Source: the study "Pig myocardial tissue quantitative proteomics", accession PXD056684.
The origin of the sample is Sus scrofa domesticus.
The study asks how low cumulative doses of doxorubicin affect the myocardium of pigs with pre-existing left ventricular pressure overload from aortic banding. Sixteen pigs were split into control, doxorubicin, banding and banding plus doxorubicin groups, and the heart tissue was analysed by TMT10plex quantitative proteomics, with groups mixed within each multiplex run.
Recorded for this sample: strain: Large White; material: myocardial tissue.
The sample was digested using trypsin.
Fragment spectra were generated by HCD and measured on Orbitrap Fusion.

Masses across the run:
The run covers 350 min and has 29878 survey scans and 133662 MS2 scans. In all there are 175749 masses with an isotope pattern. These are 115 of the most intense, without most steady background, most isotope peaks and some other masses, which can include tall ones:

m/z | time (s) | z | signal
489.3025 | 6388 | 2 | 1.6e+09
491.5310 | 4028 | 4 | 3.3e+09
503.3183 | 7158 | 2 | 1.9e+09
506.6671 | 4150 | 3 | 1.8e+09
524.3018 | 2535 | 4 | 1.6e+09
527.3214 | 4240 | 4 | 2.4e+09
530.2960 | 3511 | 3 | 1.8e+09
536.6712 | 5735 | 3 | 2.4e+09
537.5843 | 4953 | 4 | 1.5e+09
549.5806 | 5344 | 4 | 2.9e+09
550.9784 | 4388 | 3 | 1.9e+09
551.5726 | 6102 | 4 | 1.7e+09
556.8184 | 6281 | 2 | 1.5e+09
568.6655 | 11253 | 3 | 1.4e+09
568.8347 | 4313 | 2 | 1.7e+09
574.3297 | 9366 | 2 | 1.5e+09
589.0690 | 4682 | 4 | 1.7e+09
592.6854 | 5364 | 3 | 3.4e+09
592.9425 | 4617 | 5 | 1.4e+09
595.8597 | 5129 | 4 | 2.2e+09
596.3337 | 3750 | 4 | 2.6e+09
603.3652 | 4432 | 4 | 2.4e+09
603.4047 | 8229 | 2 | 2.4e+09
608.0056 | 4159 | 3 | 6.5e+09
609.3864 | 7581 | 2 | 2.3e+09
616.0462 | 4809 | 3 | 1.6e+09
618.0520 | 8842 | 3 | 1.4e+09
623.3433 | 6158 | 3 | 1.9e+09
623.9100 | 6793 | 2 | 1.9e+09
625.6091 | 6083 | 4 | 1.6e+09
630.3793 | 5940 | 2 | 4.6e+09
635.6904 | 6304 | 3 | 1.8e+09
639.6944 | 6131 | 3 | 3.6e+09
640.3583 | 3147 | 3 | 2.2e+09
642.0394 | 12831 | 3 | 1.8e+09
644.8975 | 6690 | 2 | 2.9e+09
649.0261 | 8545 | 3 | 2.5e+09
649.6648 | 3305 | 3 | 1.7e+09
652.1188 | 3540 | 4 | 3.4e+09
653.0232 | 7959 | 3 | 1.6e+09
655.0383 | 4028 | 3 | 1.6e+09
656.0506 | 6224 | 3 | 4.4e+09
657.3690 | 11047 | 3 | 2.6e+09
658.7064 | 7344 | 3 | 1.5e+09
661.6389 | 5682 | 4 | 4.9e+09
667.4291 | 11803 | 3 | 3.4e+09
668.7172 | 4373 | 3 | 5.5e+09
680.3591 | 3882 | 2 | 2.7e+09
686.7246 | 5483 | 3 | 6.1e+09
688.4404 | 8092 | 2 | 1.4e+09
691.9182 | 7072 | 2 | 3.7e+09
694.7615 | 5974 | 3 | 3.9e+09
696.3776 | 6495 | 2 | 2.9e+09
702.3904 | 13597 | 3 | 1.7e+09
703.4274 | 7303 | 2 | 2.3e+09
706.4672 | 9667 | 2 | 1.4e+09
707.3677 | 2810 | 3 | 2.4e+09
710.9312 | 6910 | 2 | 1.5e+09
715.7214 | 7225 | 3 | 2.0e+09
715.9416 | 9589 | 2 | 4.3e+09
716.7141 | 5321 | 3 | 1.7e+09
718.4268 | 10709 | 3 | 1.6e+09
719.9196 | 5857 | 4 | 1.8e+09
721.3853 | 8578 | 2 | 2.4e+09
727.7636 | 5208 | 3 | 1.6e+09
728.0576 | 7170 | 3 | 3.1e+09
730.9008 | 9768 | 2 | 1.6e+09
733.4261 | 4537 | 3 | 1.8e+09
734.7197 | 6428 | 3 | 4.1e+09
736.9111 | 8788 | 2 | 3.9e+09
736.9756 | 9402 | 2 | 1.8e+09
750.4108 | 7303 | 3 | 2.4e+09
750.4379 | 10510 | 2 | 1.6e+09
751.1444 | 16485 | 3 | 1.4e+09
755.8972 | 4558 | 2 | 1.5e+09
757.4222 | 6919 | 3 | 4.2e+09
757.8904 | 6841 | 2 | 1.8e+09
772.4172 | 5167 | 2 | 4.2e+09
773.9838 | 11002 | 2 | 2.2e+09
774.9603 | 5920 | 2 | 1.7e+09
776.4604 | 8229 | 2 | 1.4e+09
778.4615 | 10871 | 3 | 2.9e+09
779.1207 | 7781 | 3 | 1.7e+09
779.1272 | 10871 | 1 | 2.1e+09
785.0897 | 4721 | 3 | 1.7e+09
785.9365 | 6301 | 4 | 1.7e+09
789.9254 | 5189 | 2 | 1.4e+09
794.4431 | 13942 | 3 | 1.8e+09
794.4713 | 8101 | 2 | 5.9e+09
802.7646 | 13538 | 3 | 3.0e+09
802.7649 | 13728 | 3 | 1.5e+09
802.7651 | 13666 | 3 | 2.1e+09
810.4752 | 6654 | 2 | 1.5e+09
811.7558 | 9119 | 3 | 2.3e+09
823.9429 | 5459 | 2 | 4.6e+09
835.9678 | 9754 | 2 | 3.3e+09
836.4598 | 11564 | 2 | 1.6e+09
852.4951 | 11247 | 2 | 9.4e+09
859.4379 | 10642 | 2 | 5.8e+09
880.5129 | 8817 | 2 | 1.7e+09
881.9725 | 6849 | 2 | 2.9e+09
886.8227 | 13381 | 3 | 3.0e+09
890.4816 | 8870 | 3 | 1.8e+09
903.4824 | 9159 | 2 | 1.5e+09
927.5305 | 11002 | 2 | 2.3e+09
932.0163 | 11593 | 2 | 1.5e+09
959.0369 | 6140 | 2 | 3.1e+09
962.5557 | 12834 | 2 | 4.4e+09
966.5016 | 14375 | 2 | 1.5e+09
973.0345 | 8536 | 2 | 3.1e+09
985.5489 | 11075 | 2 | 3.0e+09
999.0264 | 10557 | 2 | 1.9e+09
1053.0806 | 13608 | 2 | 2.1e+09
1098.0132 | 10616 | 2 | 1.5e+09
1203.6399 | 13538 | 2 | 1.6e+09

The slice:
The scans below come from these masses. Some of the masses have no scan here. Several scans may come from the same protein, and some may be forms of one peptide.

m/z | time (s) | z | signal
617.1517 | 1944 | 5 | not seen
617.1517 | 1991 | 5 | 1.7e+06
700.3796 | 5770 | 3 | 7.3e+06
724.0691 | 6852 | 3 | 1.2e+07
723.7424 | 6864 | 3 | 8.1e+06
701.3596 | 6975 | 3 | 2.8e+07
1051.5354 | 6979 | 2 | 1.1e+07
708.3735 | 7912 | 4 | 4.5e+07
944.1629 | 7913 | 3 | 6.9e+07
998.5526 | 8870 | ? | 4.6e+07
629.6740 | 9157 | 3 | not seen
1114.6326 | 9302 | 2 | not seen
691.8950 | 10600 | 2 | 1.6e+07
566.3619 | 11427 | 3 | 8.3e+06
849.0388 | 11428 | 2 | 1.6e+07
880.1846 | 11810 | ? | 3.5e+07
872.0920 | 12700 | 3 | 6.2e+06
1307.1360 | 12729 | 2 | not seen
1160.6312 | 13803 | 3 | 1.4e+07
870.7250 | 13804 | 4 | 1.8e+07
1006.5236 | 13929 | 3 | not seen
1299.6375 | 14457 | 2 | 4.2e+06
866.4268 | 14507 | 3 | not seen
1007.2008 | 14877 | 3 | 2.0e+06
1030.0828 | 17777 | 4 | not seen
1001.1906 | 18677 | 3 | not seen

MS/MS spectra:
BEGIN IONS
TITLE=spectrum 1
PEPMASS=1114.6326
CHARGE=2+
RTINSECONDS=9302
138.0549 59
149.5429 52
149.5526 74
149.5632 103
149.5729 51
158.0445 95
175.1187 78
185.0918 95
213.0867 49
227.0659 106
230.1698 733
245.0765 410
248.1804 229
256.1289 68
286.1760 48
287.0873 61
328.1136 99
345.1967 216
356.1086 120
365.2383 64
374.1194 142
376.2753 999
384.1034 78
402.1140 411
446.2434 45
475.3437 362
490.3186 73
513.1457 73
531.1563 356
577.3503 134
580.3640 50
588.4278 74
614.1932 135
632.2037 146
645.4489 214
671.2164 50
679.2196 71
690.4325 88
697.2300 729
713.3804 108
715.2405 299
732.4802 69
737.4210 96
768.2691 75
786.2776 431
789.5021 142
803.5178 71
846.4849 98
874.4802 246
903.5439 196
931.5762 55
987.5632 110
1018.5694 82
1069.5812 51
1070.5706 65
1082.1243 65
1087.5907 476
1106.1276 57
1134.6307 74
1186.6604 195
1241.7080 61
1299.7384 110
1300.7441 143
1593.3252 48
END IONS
Labelled peaks: -
Peptide matches: unassigned

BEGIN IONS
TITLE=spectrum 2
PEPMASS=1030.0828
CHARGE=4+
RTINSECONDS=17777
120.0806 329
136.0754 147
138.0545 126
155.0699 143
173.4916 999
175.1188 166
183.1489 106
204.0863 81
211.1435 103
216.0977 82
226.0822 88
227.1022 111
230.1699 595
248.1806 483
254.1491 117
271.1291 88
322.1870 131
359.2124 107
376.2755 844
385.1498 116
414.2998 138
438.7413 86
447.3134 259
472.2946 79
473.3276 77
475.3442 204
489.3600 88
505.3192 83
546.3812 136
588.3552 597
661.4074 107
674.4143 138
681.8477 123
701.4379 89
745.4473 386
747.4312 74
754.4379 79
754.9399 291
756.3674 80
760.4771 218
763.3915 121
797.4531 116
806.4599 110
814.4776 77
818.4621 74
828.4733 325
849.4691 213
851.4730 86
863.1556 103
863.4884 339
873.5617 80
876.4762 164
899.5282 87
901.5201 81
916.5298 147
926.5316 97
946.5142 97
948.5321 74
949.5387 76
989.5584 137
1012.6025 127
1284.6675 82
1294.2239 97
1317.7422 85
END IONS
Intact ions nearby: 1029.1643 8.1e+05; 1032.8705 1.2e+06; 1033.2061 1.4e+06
Labelled peaks: -
Peptide matches: not identified

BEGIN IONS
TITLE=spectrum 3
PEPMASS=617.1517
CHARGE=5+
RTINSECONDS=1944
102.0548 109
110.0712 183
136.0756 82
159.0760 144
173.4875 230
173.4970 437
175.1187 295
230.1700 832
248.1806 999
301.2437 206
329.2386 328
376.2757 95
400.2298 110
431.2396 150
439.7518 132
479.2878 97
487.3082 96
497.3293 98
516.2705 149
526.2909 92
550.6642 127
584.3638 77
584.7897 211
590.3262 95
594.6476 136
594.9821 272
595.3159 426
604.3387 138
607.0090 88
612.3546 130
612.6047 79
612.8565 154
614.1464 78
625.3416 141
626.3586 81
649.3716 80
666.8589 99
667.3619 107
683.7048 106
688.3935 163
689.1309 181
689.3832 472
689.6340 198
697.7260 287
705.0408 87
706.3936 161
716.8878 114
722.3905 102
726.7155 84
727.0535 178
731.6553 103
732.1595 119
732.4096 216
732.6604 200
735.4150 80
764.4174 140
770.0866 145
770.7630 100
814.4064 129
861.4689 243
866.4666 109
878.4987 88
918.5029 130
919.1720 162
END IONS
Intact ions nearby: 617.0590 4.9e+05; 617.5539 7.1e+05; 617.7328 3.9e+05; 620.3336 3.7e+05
Labelled peaks:
175.1187 → y1+ +R
400.2298 → y3+ +PQ
878.4987 → y7+
439.7518 → y7++
716.8878 → y12++
706.3936 → y16+++
918.5029 → y22+++
329.2386 → b1+ +(+229.16)-V
497.3293 → b3+ +PA
584.3638 → b4+ +S
550.6642 → b11+++
697.7260 → b15+++
735.4150 → b16+++ +I
667.3619 → y5-NH3+
764.4174 → y6-NH3+
861.4689 → y7-NH3+
431.2396 → y7-NH3++
301.2437 → a1+
102.0548 → E immonium
230.1700 → whole tag
Peptide matches:
* (+229.16)-VPASQPRPETK(+229.16)PESQIPPQRPQR (confidence 90%)
Protein: Ras GTPase-activating protein-binding protein 1 (G3BP1, A0A286ZTN5)

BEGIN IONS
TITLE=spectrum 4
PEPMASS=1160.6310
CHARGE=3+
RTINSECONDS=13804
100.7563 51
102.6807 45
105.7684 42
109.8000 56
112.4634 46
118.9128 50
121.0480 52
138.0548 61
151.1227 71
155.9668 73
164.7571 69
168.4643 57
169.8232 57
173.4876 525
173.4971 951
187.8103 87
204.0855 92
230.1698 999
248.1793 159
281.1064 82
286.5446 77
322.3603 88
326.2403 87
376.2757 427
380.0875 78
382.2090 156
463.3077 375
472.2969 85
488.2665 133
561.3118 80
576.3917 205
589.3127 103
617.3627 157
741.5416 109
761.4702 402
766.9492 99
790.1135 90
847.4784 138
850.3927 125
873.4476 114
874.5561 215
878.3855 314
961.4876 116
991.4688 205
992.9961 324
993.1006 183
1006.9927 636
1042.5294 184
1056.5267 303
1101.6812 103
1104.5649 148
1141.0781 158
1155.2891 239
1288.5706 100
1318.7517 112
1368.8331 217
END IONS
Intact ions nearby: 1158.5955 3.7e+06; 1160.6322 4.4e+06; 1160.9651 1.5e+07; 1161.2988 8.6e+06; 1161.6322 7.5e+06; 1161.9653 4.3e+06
Labelled peaks:
376.2757 → y1+ +K(+229.16)
463.3077 → y2+ +S
576.3917 → y3+ +L
761.4702 → y5+ +GQ
874.5561 → y6+ +L
1101.6812 → y8+ +NI
1368.8331 → y11+ +PAV
993.1006 → y14++ +C(+57.02)K(+229.16)V
488.2665 → b3+ +(+229.16)-GSN
589.3127 → b4+ +T
878.3855 → b6+ +C(+57.02)E
991.4688 → b7+ +L
1006.9927 → b13++
1056.5267 → b14++ +V
850.3927 → a6+
382.2090 → int PAVN
617.3627 → int C(+57.02)K(+229.16)V
230.1698 → whole tag
Peptide matches:
* (+229.16)-GSNTC(+57.02)ELIFEDC(+57.02)K(+229.16)VPAVNILGQLSK(+229.16) (confidence 99%)
Protein: Isovaleryl-CoA dehydrogenase, mitochondrial (KNSTRN, A0A8D1RIZ9)

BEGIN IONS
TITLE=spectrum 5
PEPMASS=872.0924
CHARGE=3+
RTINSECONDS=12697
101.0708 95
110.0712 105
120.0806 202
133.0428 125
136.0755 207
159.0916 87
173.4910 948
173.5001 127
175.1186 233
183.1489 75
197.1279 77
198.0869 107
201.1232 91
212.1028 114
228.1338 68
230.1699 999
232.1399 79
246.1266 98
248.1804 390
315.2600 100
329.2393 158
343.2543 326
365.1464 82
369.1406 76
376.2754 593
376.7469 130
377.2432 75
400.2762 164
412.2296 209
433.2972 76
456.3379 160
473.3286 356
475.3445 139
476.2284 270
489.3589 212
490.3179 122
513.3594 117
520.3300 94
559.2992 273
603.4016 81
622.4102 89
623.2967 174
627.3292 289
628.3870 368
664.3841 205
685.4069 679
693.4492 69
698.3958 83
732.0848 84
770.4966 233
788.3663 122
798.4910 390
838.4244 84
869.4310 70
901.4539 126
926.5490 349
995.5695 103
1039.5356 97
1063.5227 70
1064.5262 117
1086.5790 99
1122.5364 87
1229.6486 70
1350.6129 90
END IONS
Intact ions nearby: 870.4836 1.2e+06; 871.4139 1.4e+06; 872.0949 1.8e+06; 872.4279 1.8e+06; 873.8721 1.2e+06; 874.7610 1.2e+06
Labelled peaks:
175.1186 → y1+ +R
232.1399 → y2+ +G
476.2284 → y4+ +PM(+15.99)
623.2967 → y5+ +F
329.2393 → b1+ +(+229.16)-V
400.2762 → b2+ +A
513.3594 → b3+ +L
628.3870 → b4+ +D
685.4069 → b5+ +G
798.4910 → b6+ +I
926.5490 → b7+ +Q
1086.5790 → b8+ +C(+57.02)
412.2296 → y4-CH4SO+
559.2992 → y5-CH4SO+
788.3663 → y7-CH4SO+
901.4539 → y8-CH4SO+
1350.6129 → y13-CH4SO+
770.4966 → a6+
228.1338 → int LGG
101.0708 → Q immonium
120.0806 → F immonium
133.0428 → C(cam) immonium
136.0755 → Y immonium
230.1699 → whole tag
Peptide matches:
* (+229.16)-VALDGIQC(+57.02)LGGN(+0.98)GYINDFPM(+15.99)GR selected as M+1 (confidence 75%)
* (+229.16)-VALDGIQC(+57.02)LGGNGYIN(+0.98)DFPM(+15.99)GR selected as M+1 (confidence 15%)
Protein: Isovaleryl-CoA dehydrogenase, mitochondrial (KNSTRN, A0A8D1RIZ9)

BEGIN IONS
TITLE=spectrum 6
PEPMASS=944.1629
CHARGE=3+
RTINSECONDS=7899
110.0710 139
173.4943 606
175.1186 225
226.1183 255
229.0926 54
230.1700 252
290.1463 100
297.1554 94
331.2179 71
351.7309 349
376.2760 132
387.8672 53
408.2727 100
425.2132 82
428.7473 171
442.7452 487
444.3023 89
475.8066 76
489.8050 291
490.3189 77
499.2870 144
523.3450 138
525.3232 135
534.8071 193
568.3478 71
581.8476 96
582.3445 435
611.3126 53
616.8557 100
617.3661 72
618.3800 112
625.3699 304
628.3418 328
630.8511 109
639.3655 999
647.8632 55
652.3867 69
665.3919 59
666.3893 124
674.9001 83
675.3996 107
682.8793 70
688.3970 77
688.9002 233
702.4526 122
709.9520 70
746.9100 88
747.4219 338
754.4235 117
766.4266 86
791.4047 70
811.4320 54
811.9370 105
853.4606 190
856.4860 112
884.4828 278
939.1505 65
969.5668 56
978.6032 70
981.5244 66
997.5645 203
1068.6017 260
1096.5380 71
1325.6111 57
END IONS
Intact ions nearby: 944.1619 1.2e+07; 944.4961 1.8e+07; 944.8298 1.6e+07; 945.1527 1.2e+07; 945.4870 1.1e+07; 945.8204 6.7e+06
Labelled peaks:
376.2760 → y1+ +K(+229.16)
523.3450 → y2+ +F
652.3867 → y3+ +E
766.4266 → y4+ +N
853.4606 → y5+ +S
981.5244 → y6+ +Q
1096.5380 → y7+ +D
490.3189 → b2+ +(+229.16)-FL
618.3800 → b3+ +Q
747.4219 → b4+ +E
884.4828 → b5+ +H
442.7452 → b5++
997.5645 → b6+ +L
499.2870 → b6++
1068.6017 → b7+ +A
534.8071 → b7++
682.8793 → b10++ +PQA
746.9100 → b11++ +Q
811.4320 → b12++ +E
856.4860 → a5+
969.5668 → a6+
297.1554 → int APQ
425.2132 → int PQAQ
110.0710 → H immonium
230.1700 → whole tag
Peptide matches:
* (+229.16)-FLQEHLAPQAQEIDQSNEFK(+229.16) (confidence 99%)
Protein: Isovaleryl-CoA dehydrogenase, mitochondrial (KNSTRN, A0A8D1RIZ9)
Looks chimeric with: (+229.16)-K(+229.16)DLYANNVMSGGTTMYPGIADR (3+), giving y1+ 175.1186, y2+ 290.1463, y6+ 628.3418, b2+ 702.4526, y7+ 791.4047, b4+ 978.6032, y13+ 1325.6111

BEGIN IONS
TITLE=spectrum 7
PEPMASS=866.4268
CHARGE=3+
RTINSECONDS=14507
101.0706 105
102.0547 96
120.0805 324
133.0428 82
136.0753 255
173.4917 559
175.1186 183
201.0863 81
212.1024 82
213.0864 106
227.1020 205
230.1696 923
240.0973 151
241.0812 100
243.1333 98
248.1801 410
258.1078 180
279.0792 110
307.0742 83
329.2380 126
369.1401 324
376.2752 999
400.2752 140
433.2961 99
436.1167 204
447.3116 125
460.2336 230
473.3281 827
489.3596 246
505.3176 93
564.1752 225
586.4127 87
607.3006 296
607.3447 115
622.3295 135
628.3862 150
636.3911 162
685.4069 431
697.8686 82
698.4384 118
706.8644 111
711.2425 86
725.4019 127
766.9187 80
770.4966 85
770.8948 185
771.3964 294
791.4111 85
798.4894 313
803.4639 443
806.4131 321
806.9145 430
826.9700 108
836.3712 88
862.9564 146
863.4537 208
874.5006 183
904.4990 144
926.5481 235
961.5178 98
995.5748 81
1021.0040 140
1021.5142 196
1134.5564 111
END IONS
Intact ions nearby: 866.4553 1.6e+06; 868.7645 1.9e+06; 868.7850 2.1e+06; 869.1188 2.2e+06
Labelled peaks:
175.1186 → y1+ +R
460.2336 → y4+ +PMG
607.3006 → y5+ +F
836.3712 → y7+ +ND
329.2380 → b1+ +(+229.16)-V
400.2752 → b2+ +A
628.3862 → b4+ +LD
685.4069 → b5+ +G
798.4894 → b6+ +I
926.5481 → b7+ +Q
770.4966 → a6+
101.0706 → Q immonium
120.0805 → F immonium
133.0428 → C(cam) immonium
136.0753 → Y immonium
230.1696 → whole tag
Peptide matches:
* (+229.16)-VALDGIQC(+57.02)LGGN(+0.98)GYINDFPMGR (confidence 85%)
Protein: Isovaleryl-CoA dehydrogenase, mitochondrial (KNSTRN, A0A8D1RIZ9)

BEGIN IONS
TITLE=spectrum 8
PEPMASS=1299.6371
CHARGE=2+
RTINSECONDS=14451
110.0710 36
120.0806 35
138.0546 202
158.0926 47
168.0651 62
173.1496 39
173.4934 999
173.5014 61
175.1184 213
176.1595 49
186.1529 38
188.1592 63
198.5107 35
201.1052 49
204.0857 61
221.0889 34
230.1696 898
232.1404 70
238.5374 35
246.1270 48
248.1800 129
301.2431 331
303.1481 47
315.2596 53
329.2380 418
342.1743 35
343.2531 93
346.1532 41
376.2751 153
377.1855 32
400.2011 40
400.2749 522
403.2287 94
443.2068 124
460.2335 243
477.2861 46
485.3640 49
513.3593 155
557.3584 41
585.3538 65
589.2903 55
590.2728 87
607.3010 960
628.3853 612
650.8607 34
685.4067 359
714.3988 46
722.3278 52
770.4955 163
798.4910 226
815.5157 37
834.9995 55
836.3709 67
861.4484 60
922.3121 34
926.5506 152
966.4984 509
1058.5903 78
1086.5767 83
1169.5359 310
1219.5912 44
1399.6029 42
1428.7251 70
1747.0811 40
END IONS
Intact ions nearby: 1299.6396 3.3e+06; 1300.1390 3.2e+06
Labelled peaks:
175.1184 → y1+ +R
232.1404 → y2+ +G
460.2335 → y4+ +PM
607.3010 → y5+ +F
722.3278 → y6+ +D
836.3709 → y7+ +N
1169.5359 → y10+ +GYI
329.2380 → b1+ +(+229.16)-V
400.2749 → b2+ +A
513.3593 → b3+ +L
628.3853 → b4+ +D
685.4067 → b5+ +G
798.4910 → b6+ +I
926.5506 → b7+ +Q
1086.5767 → b8+ +C(+57.02)
1428.7251 → b12+
158.0926 → y1-NH3+
346.1532 → y3-NH3+
443.2068 → y4-NH3+
590.2728 → y5-NH3+
301.2431 → a1+
485.3640 → a3+
770.4955 → a6+
1058.5903 → a8+
120.0806 → F immonium
230.1696 → whole tag
Peptide matches:
* (+229.16)-VALDGIQC(+57.02)LGGN(+0.98)GYINDFPMGR selected as M+1 (confidence 90%)
Protein: Isovaleryl-CoA dehydrogenase, mitochondrial (KNSTRN, A0A8D1RIZ9)

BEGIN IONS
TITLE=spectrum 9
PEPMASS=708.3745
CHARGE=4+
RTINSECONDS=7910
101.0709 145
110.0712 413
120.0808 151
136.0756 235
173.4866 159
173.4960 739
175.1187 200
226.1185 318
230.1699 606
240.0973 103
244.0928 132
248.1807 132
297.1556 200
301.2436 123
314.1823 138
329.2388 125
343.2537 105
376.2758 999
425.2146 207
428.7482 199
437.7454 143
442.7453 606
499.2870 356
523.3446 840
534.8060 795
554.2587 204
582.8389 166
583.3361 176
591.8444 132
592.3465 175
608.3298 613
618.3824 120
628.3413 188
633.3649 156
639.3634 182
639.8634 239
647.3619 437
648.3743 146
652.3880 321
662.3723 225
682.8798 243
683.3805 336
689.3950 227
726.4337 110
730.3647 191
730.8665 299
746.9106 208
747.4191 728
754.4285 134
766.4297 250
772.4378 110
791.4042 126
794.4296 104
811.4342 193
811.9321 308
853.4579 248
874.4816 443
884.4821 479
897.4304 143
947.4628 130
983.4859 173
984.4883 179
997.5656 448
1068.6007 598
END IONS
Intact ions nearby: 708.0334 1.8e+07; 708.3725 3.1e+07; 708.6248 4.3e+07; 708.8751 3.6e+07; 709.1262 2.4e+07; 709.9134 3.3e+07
Same neutral mass as scan 6, at another charge and at about the same time. Recurring here: scan 6's b10++, b11++, b12++, y1+, y2+, y3+, y4+ and y5+.
Labelled peaks:
376.2758 → y1+ +K(+229.16)
523.3446 → y2+ +F
652.3880 → y3+ +E
766.4297 → y4+ +N
853.4579 → y5+ +S
618.3824 → b3+ +(+229.16)-FLQ
747.4191 → b4+ +E
884.4821 → b5+ +H
442.7453 → b5++
997.5656 → b6+ +L
499.2870 → b6++
1068.6007 → b7+ +A
534.8060 → b7++
583.3361 → b8++ +P
647.3619 → b9++ +Q
682.8798 → b10++ +A
746.9106 → b11++ +Q
811.4342 → b12++ +E
226.1185 → int PQ
244.0928 → int DQ
297.1556 → int APQ
425.2146 → int PQAQ
554.2587 → int PQAQE
101.0709 → Q immonium
110.0712 → H immonium
120.0808 → F immonium
230.1699 → whole tag
683.3805 → b10++ iso1
811.9321 → b12++ iso1
Peptide matches:
* (+229.16)-FLQEHLAPQAQEIDQSNEFK(+229.16) (confidence 99%)
Protein: Isovaleryl-CoA dehydrogenase, mitochondrial (KNSTRN, A0A8D1RIZ9)

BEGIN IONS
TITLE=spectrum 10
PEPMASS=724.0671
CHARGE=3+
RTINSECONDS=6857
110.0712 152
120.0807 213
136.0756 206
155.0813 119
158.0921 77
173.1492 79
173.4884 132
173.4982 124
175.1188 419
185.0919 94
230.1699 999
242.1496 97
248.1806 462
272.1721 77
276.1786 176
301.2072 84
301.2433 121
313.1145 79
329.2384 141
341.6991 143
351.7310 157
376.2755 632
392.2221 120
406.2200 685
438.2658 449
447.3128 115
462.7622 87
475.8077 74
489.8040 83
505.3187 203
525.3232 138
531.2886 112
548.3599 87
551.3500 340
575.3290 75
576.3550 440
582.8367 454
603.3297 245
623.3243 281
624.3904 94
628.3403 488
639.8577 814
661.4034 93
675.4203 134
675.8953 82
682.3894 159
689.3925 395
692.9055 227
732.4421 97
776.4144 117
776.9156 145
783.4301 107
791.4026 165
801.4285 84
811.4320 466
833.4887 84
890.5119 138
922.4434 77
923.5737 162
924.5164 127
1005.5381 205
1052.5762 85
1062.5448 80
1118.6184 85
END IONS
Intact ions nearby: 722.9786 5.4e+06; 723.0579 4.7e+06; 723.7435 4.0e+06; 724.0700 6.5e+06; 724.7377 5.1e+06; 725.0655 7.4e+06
Labelled peaks:
376.2755 → y1+ +K(+229.16)
505.3187 → y2+ +E
576.3550 → y3+ +A
675.4203 → y4+ +V
833.4887 → y6+ +GT
890.5119 → y7+ +G
1005.5381 → y8+ +N(+0.98)
1118.6184 → y9+ +L
301.2072 → b1+ +(+229.16)-A
438.2658 → b2+ +H
551.3500 → b3+ +I
276.1786 → b3++
682.3894 → b4+ +M
341.6991 → b4++
811.4320 → b5+ +E
406.2200 → b5++
924.5164 → b6+ +I
462.7622 → b6++
1052.5762 → b7+ +Q
801.4285 → y13-H2O++
110.0712 → H immonium
230.1699 → whole tag
Peptide matches:
* (+229.16)-AHIMEIQLN(+0.98)GGTVAEK(+229.16) (confidence 99%)
Protein: Ribosomal protein L3 like (RPL3L, A0A4X1VYX5)

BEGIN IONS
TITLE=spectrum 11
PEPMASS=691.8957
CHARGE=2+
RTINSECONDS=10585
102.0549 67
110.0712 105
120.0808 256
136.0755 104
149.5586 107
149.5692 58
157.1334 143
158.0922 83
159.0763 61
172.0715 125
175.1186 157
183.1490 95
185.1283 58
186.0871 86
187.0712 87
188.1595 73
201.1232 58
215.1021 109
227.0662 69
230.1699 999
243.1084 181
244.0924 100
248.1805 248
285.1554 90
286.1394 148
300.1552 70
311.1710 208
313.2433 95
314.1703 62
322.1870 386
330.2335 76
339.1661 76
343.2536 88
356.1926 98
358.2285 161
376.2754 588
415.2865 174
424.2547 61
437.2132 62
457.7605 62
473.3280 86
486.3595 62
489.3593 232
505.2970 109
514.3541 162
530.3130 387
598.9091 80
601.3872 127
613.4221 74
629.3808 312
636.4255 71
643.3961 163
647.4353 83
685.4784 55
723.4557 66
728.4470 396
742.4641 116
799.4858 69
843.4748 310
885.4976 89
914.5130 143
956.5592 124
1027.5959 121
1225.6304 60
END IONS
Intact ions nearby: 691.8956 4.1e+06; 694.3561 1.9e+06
Labelled peaks: -
Peptide matches: unassigned

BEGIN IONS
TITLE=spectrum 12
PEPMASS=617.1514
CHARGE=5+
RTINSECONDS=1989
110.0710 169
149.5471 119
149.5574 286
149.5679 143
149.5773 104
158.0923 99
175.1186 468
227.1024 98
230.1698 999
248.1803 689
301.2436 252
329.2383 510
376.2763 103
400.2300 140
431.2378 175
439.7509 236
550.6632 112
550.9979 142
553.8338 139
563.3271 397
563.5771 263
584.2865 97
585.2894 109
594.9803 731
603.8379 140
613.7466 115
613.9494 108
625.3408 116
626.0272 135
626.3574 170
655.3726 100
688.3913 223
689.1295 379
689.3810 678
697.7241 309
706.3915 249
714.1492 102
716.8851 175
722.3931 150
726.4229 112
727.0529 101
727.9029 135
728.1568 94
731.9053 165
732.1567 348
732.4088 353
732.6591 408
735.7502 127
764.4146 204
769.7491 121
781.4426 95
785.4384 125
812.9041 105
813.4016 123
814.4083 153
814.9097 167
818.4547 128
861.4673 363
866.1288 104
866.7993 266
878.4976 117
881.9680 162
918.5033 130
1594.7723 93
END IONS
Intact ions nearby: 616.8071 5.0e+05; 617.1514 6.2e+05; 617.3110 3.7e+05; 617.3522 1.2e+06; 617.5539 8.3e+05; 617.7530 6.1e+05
Same precursor as scan 3. Shared peaks include scan 3's b15+++, y1+, y3+, y7+, y7++, y12++, y16+++ and y22+++.
Labelled peaks:
175.1186 → y1+ +R
400.2300 → y3+ +PQ
781.4426 → y6+ +PQR
878.4976 → y7+ +P
439.7509 → y7++
603.8379 → y10++ +SQI
716.8851 → y12++ +PE
706.3915 → y16+++
918.5033 → y22+++
329.2383 → b1+ +(+229.16)-V
550.6632 → b11+++
626.0272 → b13+++ +PE
697.7241 → b15+++ +SQ
158.0923 → y1-NH3+
764.4146 → y6-NH3+
861.4673 → y7-NH3+
431.2378 → y7-NH3++
301.2436 → a1+
613.7466 → parent-NH3^5
230.1698 → whole tag
550.9979 → b11+++ iso1
613.9494 → parent-NH3^5 iso1
626.3574 → b13+++ iso1
Peptide matches:
* (+229.16)-VPASQPRPETK(+229.16)PESQIPPQRPQR (confidence 90%)
Protein: Ras GTPase-activating protein-binding protein 1 (G3BP1, A0A286ZTN5)

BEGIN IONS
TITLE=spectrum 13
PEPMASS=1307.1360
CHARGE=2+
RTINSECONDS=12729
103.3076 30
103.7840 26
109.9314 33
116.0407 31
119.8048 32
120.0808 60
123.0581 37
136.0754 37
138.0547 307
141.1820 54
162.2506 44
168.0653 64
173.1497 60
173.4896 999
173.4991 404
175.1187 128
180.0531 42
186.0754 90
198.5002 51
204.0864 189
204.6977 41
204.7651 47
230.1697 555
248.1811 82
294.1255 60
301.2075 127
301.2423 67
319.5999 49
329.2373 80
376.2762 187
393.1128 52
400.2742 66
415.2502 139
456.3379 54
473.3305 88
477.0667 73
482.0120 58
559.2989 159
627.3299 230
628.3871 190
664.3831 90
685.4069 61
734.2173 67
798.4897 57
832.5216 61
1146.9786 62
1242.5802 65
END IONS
Compared with scan 7, this peptide measures about 16.00 Da heavier. Shared peaks include scan 7's b1+, b2+, b4+, b5+, b6+ and y1+.
Labelled peaks:
175.1187 → y1+ +R
329.2373 → b1+ +(+229.16)-V
400.2742 → b2+ +A
628.3871 → b4+ +LD
685.4069 → b5+ +G
798.4897 → b6+ +I
559.2989 → y5-CH4SO+
301.2423 → a1+
120.0808 → F immonium
136.0754 → Y immonium
230.1697 → whole tag
Peptide matches:
* (+229.16)-VALDGIQC(+57.02)LGGN(+0.98)GYINDFPM(+15.99)GR (confidence 50%)
* (+229.16)-VALDGIQC(+57.02)LGGNGYIN(+0.98)DFPM(+15.99)GR (confidence 15%)
* (+229.16)-VALDGIQ(+0.98)C(+57.02)LGGNGYINDFPM(+15.99)GR (confidence 5%)
* (+229.16)-VALDGIQC(+57.02)LGGNGYINDFPM(+15.99)GR selected as M+1 (confidence 5%)
Protein: Isovaleryl-CoA dehydrogenase, mitochondrial (KNSTRN, A0A8D1RIZ9), if the peptide is right

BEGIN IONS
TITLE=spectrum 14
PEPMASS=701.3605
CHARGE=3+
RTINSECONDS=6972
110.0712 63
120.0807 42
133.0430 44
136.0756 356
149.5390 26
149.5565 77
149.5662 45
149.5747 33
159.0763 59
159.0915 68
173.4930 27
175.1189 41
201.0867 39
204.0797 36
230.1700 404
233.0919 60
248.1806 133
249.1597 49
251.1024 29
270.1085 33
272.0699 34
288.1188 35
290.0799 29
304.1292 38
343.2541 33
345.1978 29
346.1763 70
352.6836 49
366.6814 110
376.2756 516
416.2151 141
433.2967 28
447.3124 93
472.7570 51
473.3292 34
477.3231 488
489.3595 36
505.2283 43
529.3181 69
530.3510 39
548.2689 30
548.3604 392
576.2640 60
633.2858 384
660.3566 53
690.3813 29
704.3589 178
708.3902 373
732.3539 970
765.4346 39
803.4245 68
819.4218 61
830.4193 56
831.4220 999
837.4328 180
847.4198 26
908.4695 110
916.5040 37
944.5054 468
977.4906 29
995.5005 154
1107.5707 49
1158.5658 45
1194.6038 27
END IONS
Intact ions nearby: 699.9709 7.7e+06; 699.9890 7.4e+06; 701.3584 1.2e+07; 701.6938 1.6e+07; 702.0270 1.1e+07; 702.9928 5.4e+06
Labelled peaks:
376.2756 → y1+ +K(+229.16)
477.3231 → y2+ +T
548.3604 → y3+ +A
708.3902 → y4+ +C(+57.02)
837.4328 → y5+ +E
908.4695 → y6+ +A
995.5005 → y7+ +S
1158.5658 → y8+ +Y
345.1978 → b1+ +(+229.16)-D
505.2283 → b2+ +C(+57.02)
576.2640 → b3+ +A
633.2858 → b4+ +G
732.3539 → b5+ +V
831.4220 → b6+ +V
944.5054 → b7+ +L
1107.5707 → b8+ +Y
1194.6038 → b9+ +S
530.3510 → y3-H2O+
690.3813 → y4-H2O+
819.4218 → y5-H2O+
977.4906 → y7-H2O+
548.2689 → a3+
704.3589 → a5+
803.4245 → a6+
159.0763 → int SA
201.0867 → int AE
233.0919 → int YS-H2O
251.1024 → int YS
270.1085 → int SAE-H2O
272.0699 → int EC(+57.02)-H2O
288.1188 → int SAE
290.0799 → int EC(+57.02)
133.0430 → C(cam) immonium
136.0756 → Y immonium
230.1700 → whole tag
Peptide matches:
* (+229.16)-DC(+57.02)AGVVLYSAEC(+57.02)ATK(+229.16) (confidence 99%)
Protein: Isovaleryl-CoA dehydrogenase, mitochondrial (KNSTRN, A0A8D1RIZ9)

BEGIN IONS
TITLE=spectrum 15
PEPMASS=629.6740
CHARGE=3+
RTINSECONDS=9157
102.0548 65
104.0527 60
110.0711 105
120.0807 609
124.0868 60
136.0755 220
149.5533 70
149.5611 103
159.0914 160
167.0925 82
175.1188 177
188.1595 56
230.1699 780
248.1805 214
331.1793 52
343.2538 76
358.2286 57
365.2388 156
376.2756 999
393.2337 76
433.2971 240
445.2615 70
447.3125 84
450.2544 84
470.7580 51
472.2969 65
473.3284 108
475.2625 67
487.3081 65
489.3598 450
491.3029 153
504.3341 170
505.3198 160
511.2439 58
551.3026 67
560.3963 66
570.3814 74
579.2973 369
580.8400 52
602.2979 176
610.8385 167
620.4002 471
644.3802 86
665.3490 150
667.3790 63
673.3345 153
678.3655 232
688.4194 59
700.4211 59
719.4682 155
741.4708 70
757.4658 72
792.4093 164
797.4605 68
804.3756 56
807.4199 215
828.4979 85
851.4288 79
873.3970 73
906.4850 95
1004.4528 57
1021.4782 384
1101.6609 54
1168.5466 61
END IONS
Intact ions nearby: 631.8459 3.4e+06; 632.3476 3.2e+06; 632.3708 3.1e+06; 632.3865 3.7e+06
Labelled peaks:
376.2756 → y1+ +K(+229.16)
489.3598 → y2+ +L
620.4002 → y3+ +M
719.4682 → y4+ +V
393.2337 → b1+ +(+229.16)-Y
450.2544 → b2+ +G
579.2973 → b3+ +E
678.3655 → b4+ +V
792.4093 → b5+ +N
1021.4782 → b7+ +ND
1168.5466 → b8+ +F
1004.4528 → b7-NH3+
365.2388 → a1+
551.3026 → a3+
102.0548 → E immonium
104.0527 → M immonium
120.0807 → F immonium
136.0755 → Y immonium
230.1699 → whole tag
Peptide matches:
* (+229.16)-YGEVNNDFVMLK(+229.16) (confidence 99%)
Protein: Ribosomal protein L3 like (RPL3L, A0A4X1VYX5)

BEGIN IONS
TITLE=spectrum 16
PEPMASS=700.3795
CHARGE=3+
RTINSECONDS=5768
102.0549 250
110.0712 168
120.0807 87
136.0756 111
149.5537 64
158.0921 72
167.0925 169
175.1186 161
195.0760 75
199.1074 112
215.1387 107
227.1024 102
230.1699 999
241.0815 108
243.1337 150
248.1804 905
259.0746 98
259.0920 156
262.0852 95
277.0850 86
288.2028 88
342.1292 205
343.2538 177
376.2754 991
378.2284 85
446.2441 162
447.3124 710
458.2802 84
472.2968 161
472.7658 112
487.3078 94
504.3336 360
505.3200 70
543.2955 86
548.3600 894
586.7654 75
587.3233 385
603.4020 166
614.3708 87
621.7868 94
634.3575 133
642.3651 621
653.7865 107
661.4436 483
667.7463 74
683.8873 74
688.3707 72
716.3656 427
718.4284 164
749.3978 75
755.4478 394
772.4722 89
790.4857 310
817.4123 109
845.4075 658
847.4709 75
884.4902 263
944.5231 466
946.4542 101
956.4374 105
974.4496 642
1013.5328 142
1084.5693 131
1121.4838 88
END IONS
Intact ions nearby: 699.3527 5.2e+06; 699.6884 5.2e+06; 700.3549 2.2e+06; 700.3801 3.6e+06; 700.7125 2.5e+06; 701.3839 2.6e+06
Labelled peaks:
376.2754 → y1+ +K(+229.16)
504.3336 → y2+ +Q
603.4020 → y3+ +V
718.4284 → y4+ +D
847.4709 → y5+ +E
944.5231 → y6+ +P
472.7658 → y6++
446.2441 → b2+ +(+229.16)-SE
543.2955 → b3+ +P
642.3651 → b4+ +V
755.4478 → b5+ +L
884.4902 → b6+ +E
1013.5328 → b7+ +E
1084.5693 → b8+ +A
487.3078 → y2-NH3+
614.3708 → a4+
342.1292 → int PED
102.0549 → E immonium
230.1699 → whole tag
Peptide matches:
* (+229.16)-SEPVLEEAAPEDVQK(+229.16) (confidence 99%)
Protein: Ras GTPase-activating protein-binding protein 1 (G3BP1, A0A286ZTN5)
Looks chimeric with: (+229.16)-LEDEEEM(+15.99)NAELTAK(+229.16) (3+), giving y2+ 447.3124, b2+ 472.2968, y3+ 548.3600, b3+ 587.3233, y4+ 661.4436, b4+ 716.3656, y5+ 790.4857, b5+ 845.4075, b6+ 974.4496, b7+ 1121.4838

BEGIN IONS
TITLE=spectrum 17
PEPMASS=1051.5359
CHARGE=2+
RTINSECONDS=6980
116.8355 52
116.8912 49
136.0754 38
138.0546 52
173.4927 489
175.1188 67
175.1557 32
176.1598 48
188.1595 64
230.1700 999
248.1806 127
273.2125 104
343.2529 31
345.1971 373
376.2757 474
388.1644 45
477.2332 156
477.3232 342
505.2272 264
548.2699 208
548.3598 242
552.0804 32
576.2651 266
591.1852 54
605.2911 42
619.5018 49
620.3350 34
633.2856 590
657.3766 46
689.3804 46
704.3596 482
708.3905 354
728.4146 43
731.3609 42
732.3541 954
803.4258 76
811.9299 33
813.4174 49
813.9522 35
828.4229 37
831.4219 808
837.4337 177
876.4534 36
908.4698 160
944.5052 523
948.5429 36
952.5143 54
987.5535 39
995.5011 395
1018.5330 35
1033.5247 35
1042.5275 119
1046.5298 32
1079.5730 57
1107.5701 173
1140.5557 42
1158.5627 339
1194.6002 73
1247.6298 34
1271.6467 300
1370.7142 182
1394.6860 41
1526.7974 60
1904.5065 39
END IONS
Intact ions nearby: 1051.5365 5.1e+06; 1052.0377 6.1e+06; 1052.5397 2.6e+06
The same neutral mass as scan 14, in a different charge state and at about the same time. Recurring here: that scan's y1+, y2+, y3+, y4+, y5+, y6+, y7+ and y8+.
Labelled peaks:
376.2757 → y1+ +K(+229.16)
477.3232 → y2+ +T
548.3598 → y3+ +A
708.3905 → y4+ +C(+57.02)
837.4337 → y5+ +E
908.4698 → y6+ +A
995.5011 → y7+ +S
1158.5627 → y8+ +Y
1271.6467 → y9+ +L
1370.7142 → y10+ +V
1526.7974 → y12+ +GV
345.1971 → b1+ +(+229.16)-D
505.2272 → b2+ +C(+57.02)
576.2651 → b3+ +A
633.2856 → b4+ +G
732.3541 → b5+ +V
831.4219 → b6+ +V
944.5052 → b7+ +L
1107.5701 → b8+ +Y
1194.6002 → b9+ +S
1394.6860 → b11+ +AE
1140.5557 → y8-H2O+
813.4174 → b6-H2O+
1247.6298 → b10-H2O+
477.2332 → a2+
548.2699 → a3+
605.2911 → a4+
704.3596 → a5+
803.4258 → a6+
1079.5730 → a8+
1042.5275 → parent-H2O++
388.1644 → int C(+57.02)AGV
136.0754 → Y immonium
230.1700 → whole tag
Peptide matches:
* (+229.16)-DC(+57.02)AGVVLYSAEC(+57.02)ATK(+229.16) (confidence 99%)
Protein: Isovaleryl-CoA dehydrogenase, mitochondrial (KNSTRN, A0A8D1RIZ9)

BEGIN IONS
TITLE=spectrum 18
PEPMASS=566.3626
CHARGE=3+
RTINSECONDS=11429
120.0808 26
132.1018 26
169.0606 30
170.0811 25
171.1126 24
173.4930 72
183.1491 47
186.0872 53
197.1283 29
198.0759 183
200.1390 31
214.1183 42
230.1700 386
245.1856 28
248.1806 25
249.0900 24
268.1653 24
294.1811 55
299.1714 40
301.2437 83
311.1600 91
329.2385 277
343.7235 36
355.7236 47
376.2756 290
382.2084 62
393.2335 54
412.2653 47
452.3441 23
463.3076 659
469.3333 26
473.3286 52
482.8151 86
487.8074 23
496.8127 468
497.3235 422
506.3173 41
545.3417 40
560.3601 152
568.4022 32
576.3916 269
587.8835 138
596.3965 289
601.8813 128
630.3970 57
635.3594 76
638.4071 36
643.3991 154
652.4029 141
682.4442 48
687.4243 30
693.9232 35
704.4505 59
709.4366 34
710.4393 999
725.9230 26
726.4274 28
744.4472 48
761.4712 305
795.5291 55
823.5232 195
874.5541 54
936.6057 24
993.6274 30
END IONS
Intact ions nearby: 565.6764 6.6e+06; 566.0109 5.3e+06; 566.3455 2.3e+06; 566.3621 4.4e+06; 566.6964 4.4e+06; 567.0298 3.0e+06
Relative to scan 4, the neutral mass is about 1782.81 Da lighter. The peaks in common include scan 4's y1+, y2+, y3+, y5+ and y6+.
Labelled peaks:
376.2756 → y1+ +K(+229.16)
463.3076 → y2+ +S
576.3916 → y3+ +L
704.4505 → y4+ +Q
761.4712 → y5+ +G
874.5541 → y6+ +L
329.2385 → b1+ +(+229.16)-V
497.3235 → b3+ +PA
596.3965 → b4+ +V
710.4393 → b5+ +N
823.5232 → b6+ +I
936.6057 → b7+ +L
993.6274 → b8+ +G
687.4243 → y4-NH3+
343.7235 → y4-H2O++
744.4472 → y5-NH3+
301.2437 → a1+
469.3333 → a3+
568.4022 → a4+
682.4442 → a5+
795.5291 → a6+
560.3601 → parent-H2O+++
171.1126 → int AV
186.0872 → int GQ
214.1183 → int VN
268.1653 → int PAV
299.1714 → int LGQ
382.2084 → int PAVN
230.1700 → whole tag
Peptide matches:
* (+229.16)-VPAVNILGQLSK(+229.16) (confidence 99%)
Protein: Isovaleryl-CoA dehydrogenase, mitochondrial (KNSTRN, A0A8D1RIZ9)

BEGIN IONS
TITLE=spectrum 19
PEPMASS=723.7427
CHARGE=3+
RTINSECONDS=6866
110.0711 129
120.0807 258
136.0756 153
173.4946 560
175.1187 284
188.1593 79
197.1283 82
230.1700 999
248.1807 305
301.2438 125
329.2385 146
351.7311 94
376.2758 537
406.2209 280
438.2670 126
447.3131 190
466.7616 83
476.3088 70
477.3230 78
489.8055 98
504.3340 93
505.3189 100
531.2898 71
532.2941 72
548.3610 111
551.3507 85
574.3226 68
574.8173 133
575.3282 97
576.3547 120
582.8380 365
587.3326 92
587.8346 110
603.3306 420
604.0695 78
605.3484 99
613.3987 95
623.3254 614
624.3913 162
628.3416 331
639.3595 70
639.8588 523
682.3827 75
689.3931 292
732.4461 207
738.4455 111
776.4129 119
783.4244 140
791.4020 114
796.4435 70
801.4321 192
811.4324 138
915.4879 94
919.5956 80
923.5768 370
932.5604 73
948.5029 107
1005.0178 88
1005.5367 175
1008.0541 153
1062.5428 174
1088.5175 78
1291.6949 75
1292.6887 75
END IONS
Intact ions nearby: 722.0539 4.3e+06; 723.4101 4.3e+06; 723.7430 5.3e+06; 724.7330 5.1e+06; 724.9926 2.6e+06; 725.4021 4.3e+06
Against scan 10, this peptide measures about 0.97 Da lighter. The peaks in common include that scan's b2+, b3+, b5+, b5++, y1+, y2+ and y3+.
Labelled peaks:
376.2758 → y1+ +K(+229.16)
505.3189 → y2+ +E
576.3547 → y3+ +A
438.2670 → b2+ +(+229.16)-AH
551.3507 → b3+ +I
811.4324 → b5+ +ME
406.2209 → b5++
801.4321 → y13-NH3++
574.3226 → b8-H2O++
574.8173 → b8-NH3++
110.0711 → H immonium
230.1700 → whole tag
Peptide matches:
* (+229.16)-AHIMEIQLNGGTVAEK(+229.16) (confidence 90%)
Protein: Ribosomal protein L3 like (RPL3L, A0A4X1VYX5)

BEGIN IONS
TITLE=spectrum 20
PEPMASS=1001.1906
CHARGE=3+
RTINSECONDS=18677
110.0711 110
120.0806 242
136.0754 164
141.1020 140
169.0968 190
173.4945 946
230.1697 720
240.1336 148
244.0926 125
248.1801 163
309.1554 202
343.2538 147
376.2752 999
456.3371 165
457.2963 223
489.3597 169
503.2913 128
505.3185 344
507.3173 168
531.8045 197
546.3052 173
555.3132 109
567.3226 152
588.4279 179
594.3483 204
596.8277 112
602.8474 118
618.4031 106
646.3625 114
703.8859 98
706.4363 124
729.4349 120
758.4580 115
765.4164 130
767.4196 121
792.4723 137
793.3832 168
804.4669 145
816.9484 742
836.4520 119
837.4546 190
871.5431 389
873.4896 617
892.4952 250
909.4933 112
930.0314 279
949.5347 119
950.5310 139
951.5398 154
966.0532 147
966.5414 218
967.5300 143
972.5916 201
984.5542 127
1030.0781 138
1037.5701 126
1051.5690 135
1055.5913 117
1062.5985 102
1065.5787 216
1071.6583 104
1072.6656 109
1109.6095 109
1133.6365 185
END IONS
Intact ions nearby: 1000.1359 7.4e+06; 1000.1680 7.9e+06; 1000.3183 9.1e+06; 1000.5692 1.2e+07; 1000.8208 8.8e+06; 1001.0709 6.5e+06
Labelled peaks:
376.2752 → y1+ +K(+229.16)
507.3173 → y2+ +M
594.3483 → y3+ +S
1051.5690 → y8+
343.2538 → b1+ +(+229.16)-L
456.3371 → b2+ +I
729.4349 → b5+ +SGE
892.4952 → b6+ +Y
1062.5985 → b8+ +IG
1133.6365 → b9+ +A
136.0754 → Y immonium
230.1697 → whole tag
Peptide matches:
* (+229.16)-LISGEYIGALAMSETNAGSDVVSMK(+229.16) (confidence 90%)
Protein: Isovaleryl-CoA dehydrogenase, mitochondrial (KNSTRN, A0A8D1RIZ9)

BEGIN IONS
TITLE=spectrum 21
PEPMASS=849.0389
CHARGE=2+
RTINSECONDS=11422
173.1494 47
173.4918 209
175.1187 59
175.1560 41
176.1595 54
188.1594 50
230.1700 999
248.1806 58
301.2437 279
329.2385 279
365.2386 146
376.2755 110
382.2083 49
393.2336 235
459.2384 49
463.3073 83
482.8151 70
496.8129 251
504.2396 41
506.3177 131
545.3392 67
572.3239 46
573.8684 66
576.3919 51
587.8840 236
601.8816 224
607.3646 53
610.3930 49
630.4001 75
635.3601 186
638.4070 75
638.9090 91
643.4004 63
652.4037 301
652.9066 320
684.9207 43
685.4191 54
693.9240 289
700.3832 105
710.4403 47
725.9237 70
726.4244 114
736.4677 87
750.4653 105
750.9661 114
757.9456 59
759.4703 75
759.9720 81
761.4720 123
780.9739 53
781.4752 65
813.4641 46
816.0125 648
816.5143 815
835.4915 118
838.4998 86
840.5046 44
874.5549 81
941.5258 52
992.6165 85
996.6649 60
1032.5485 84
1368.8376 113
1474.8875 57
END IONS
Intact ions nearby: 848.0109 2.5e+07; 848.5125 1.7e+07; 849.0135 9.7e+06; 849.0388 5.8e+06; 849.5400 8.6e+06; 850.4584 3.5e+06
The same neutral mass as scan 18, in a different charge state and at about the same time. The peaks in common include that scan's b1+, b5+, y1+, y2+, y3+, y5+ and y6+.
Labelled peaks:
376.2755 → y1+ +K(+229.16)
463.3073 → y2+ +S
576.3919 → y3+ +L
761.4720 → y5+ +GQ
874.5549 → y6+ +L
1368.8376 → y11+
684.9207 → y11++
329.2385 → b1+ +(+229.16)-V
710.4403 → b5+
301.2437 → a1+
230.1700 → whole tag
685.4191 → y11++ iso1
Peptide matches:
* (+229.16)-VPAVNILGQLSK(+229.16) (confidence 90%)
Protein: Isovaleryl-CoA dehydrogenase, mitochondrial (KNSTRN, A0A8D1RIZ9)

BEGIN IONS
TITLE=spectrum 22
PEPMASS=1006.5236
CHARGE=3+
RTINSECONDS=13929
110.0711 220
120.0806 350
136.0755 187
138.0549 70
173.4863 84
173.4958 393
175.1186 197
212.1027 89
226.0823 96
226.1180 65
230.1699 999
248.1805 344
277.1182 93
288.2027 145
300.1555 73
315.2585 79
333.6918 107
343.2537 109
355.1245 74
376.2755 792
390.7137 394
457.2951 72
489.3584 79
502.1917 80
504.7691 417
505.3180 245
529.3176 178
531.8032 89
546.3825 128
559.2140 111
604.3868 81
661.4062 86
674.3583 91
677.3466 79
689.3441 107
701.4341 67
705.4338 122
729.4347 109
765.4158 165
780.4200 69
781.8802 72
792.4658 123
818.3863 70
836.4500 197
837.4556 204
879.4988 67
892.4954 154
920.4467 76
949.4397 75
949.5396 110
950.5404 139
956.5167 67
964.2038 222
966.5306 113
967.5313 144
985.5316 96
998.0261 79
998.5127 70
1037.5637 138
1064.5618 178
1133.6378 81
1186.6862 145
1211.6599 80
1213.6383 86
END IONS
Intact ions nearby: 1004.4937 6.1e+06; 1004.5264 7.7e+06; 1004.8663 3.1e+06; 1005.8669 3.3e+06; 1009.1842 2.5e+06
Relative to scan 20, this peptide measures about 16.00 Da heavier. Recurring here: that scan's b1+, b5+, b6+, b9+ and y1+.
Labelled peaks:
376.2755 → y1+ +K(+229.16)
677.3466 → y11++
343.2537 → b1+ +(+229.16)-L
729.4347 → b5+
892.4954 → b6+ +Y
1133.6378 → b9+ +IGA
315.2585 → a1+
701.4341 → a5+
136.0755 → Y immonium
230.1699 → whole tag
Peptide matches:
* (+229.16)-LISGEYIGALAMSETNAGSDVVSM(+15.99)K(+229.16) (confidence 55%)
* (+229.16)-LISGEYIGALAM(+15.99)SETNAGSDVVSMK(+229.16) (confidence 35%)
Protein: Isovaleryl-CoA dehydrogenase, mitochondrial (KNSTRN, A0A8D1RIZ9)

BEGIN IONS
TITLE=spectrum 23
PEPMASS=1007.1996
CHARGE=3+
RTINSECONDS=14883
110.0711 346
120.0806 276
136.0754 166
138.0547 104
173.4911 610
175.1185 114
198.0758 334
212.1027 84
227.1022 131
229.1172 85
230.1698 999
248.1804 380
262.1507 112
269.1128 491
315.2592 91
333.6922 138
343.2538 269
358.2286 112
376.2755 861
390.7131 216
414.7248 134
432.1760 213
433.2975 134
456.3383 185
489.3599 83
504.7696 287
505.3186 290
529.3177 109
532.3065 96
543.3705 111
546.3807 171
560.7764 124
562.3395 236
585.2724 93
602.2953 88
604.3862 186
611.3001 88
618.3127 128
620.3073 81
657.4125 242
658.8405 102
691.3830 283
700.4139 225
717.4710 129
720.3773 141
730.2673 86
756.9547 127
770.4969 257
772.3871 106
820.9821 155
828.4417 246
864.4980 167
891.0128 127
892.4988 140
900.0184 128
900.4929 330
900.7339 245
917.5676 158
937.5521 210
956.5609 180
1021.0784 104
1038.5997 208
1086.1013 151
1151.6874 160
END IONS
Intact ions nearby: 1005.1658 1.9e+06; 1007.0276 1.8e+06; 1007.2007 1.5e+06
Labelled peaks: -
Peptide matches: unassigned

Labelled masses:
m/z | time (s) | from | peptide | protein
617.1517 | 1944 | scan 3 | (+229.16)-VPASQPRPETK(+229.16)PESQIPPQRPQR | G3BP1
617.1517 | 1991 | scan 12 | (+229.16)-VPASQPRPETK(+229.16)PESQIPPQRPQR | G3BP1
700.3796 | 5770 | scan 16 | (+229.16)-SEPVLEEAAPEDVQK(+229.16) | G3BP1
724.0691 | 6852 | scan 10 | (+229.16)-AHIMEIQLN(+0.98)GGTVAEK(+229.16) | RPL3L
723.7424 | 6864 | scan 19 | (+229.16)-AHIMEIQLNGGTVAEK(+229.16) | RPL3L
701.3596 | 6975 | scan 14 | (+229.16)-DC(+57.02)AGVVLYSAEC(+57.02)ATK(+229.16) | KNSTRN
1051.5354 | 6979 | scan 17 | (+229.16)-DC(+57.02)AGVVLYSAEC(+57.02)ATK(+229.16) | KNSTRN
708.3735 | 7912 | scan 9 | (+229.16)-FLQEHLAPQAQEIDQSNEFK(+229.16) | KNSTRN
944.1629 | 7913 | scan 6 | (+229.16)-FLQEHLAPQAQEIDQSNEFK(+229.16) | KNSTRN
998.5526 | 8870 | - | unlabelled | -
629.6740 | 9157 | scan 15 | (+229.16)-YGEVNNDFVMLK(+229.16) | RPL3L
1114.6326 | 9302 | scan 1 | unlabelled | -
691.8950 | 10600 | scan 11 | unlabelled | -
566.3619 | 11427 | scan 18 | (+229.16)-VPAVNILGQLSK(+229.16) | KNSTRN
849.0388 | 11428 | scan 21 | (+229.16)-VPAVNILGQLSK(+229.16) | KNSTRN
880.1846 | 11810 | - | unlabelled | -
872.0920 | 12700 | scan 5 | (+229.16)-VALDGIQC(+57.02)LGGN(+0.98)GYINDFPM(+15.99)GR selected as M+1 (uncertain) | KNSTRN
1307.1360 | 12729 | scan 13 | (+229.16)-VALDGIQC(+57.02)LGGN(+0.98)GYINDFPM(+15.99)GR (uncertain) | KNSTRN, if the peptide is right
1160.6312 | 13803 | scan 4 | (+229.16)-GSNTC(+57.02)ELIFEDC(+57.02)K(+229.16)VPAVNILGQLSK(+229.16) | KNSTRN
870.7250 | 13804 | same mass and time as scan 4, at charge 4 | (+229.16)-GSNTC(+57.02)ELIFEDC(+57.02)K(+229.16)VPAVNILGQLSK(+229.16) | KNSTRN
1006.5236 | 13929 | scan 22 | (+229.16)-LISGEYIGALAMSETNAGSDVVSM(+15.99)K(+229.16) (site uncertain) | KNSTRN
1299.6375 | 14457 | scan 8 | (+229.16)-VALDGIQC(+57.02)LGGN(+0.98)GYINDFPMGR selected as M+1 | KNSTRN
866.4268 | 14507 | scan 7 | (+229.16)-VALDGIQC(+57.02)LGGN(+0.98)GYINDFPMGR | KNSTRN
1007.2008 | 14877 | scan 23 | unlabelled | -
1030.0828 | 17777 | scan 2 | unlabelled | -
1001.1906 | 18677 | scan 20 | (+229.16)-LISGEYIGALAMSETNAGSDVVSMK(+229.16) | KNSTRN

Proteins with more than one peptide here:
- Scans 3, 12 and 16: 2 peptides of Ras GTPase-activating protein-binding protein 1 (G3BP1, A0A286ZTN5). These scans cover residues 244-258 and 306-328 of its 495 residues.
- Scans 4, 5, 6, 7, 8, 9, 14, 17, 18, 20, 21 and 22: 6 peptides of Isovaleryl-CoA dehydrogenase, mitochondrial (KNSTRN, A0A8D1RIZ9). These scans cover residues 201-220, 298-322, 392-416 and 501-537 of its 568 residues. Scan 13 may belong here too.
- Scans 10, 15 and 19: 2 peptides of Ribosomal protein L3 like (RPL3L, A0A4X1VYX5). These scans cover residues 179-194 and 324-335 of its 426 residues.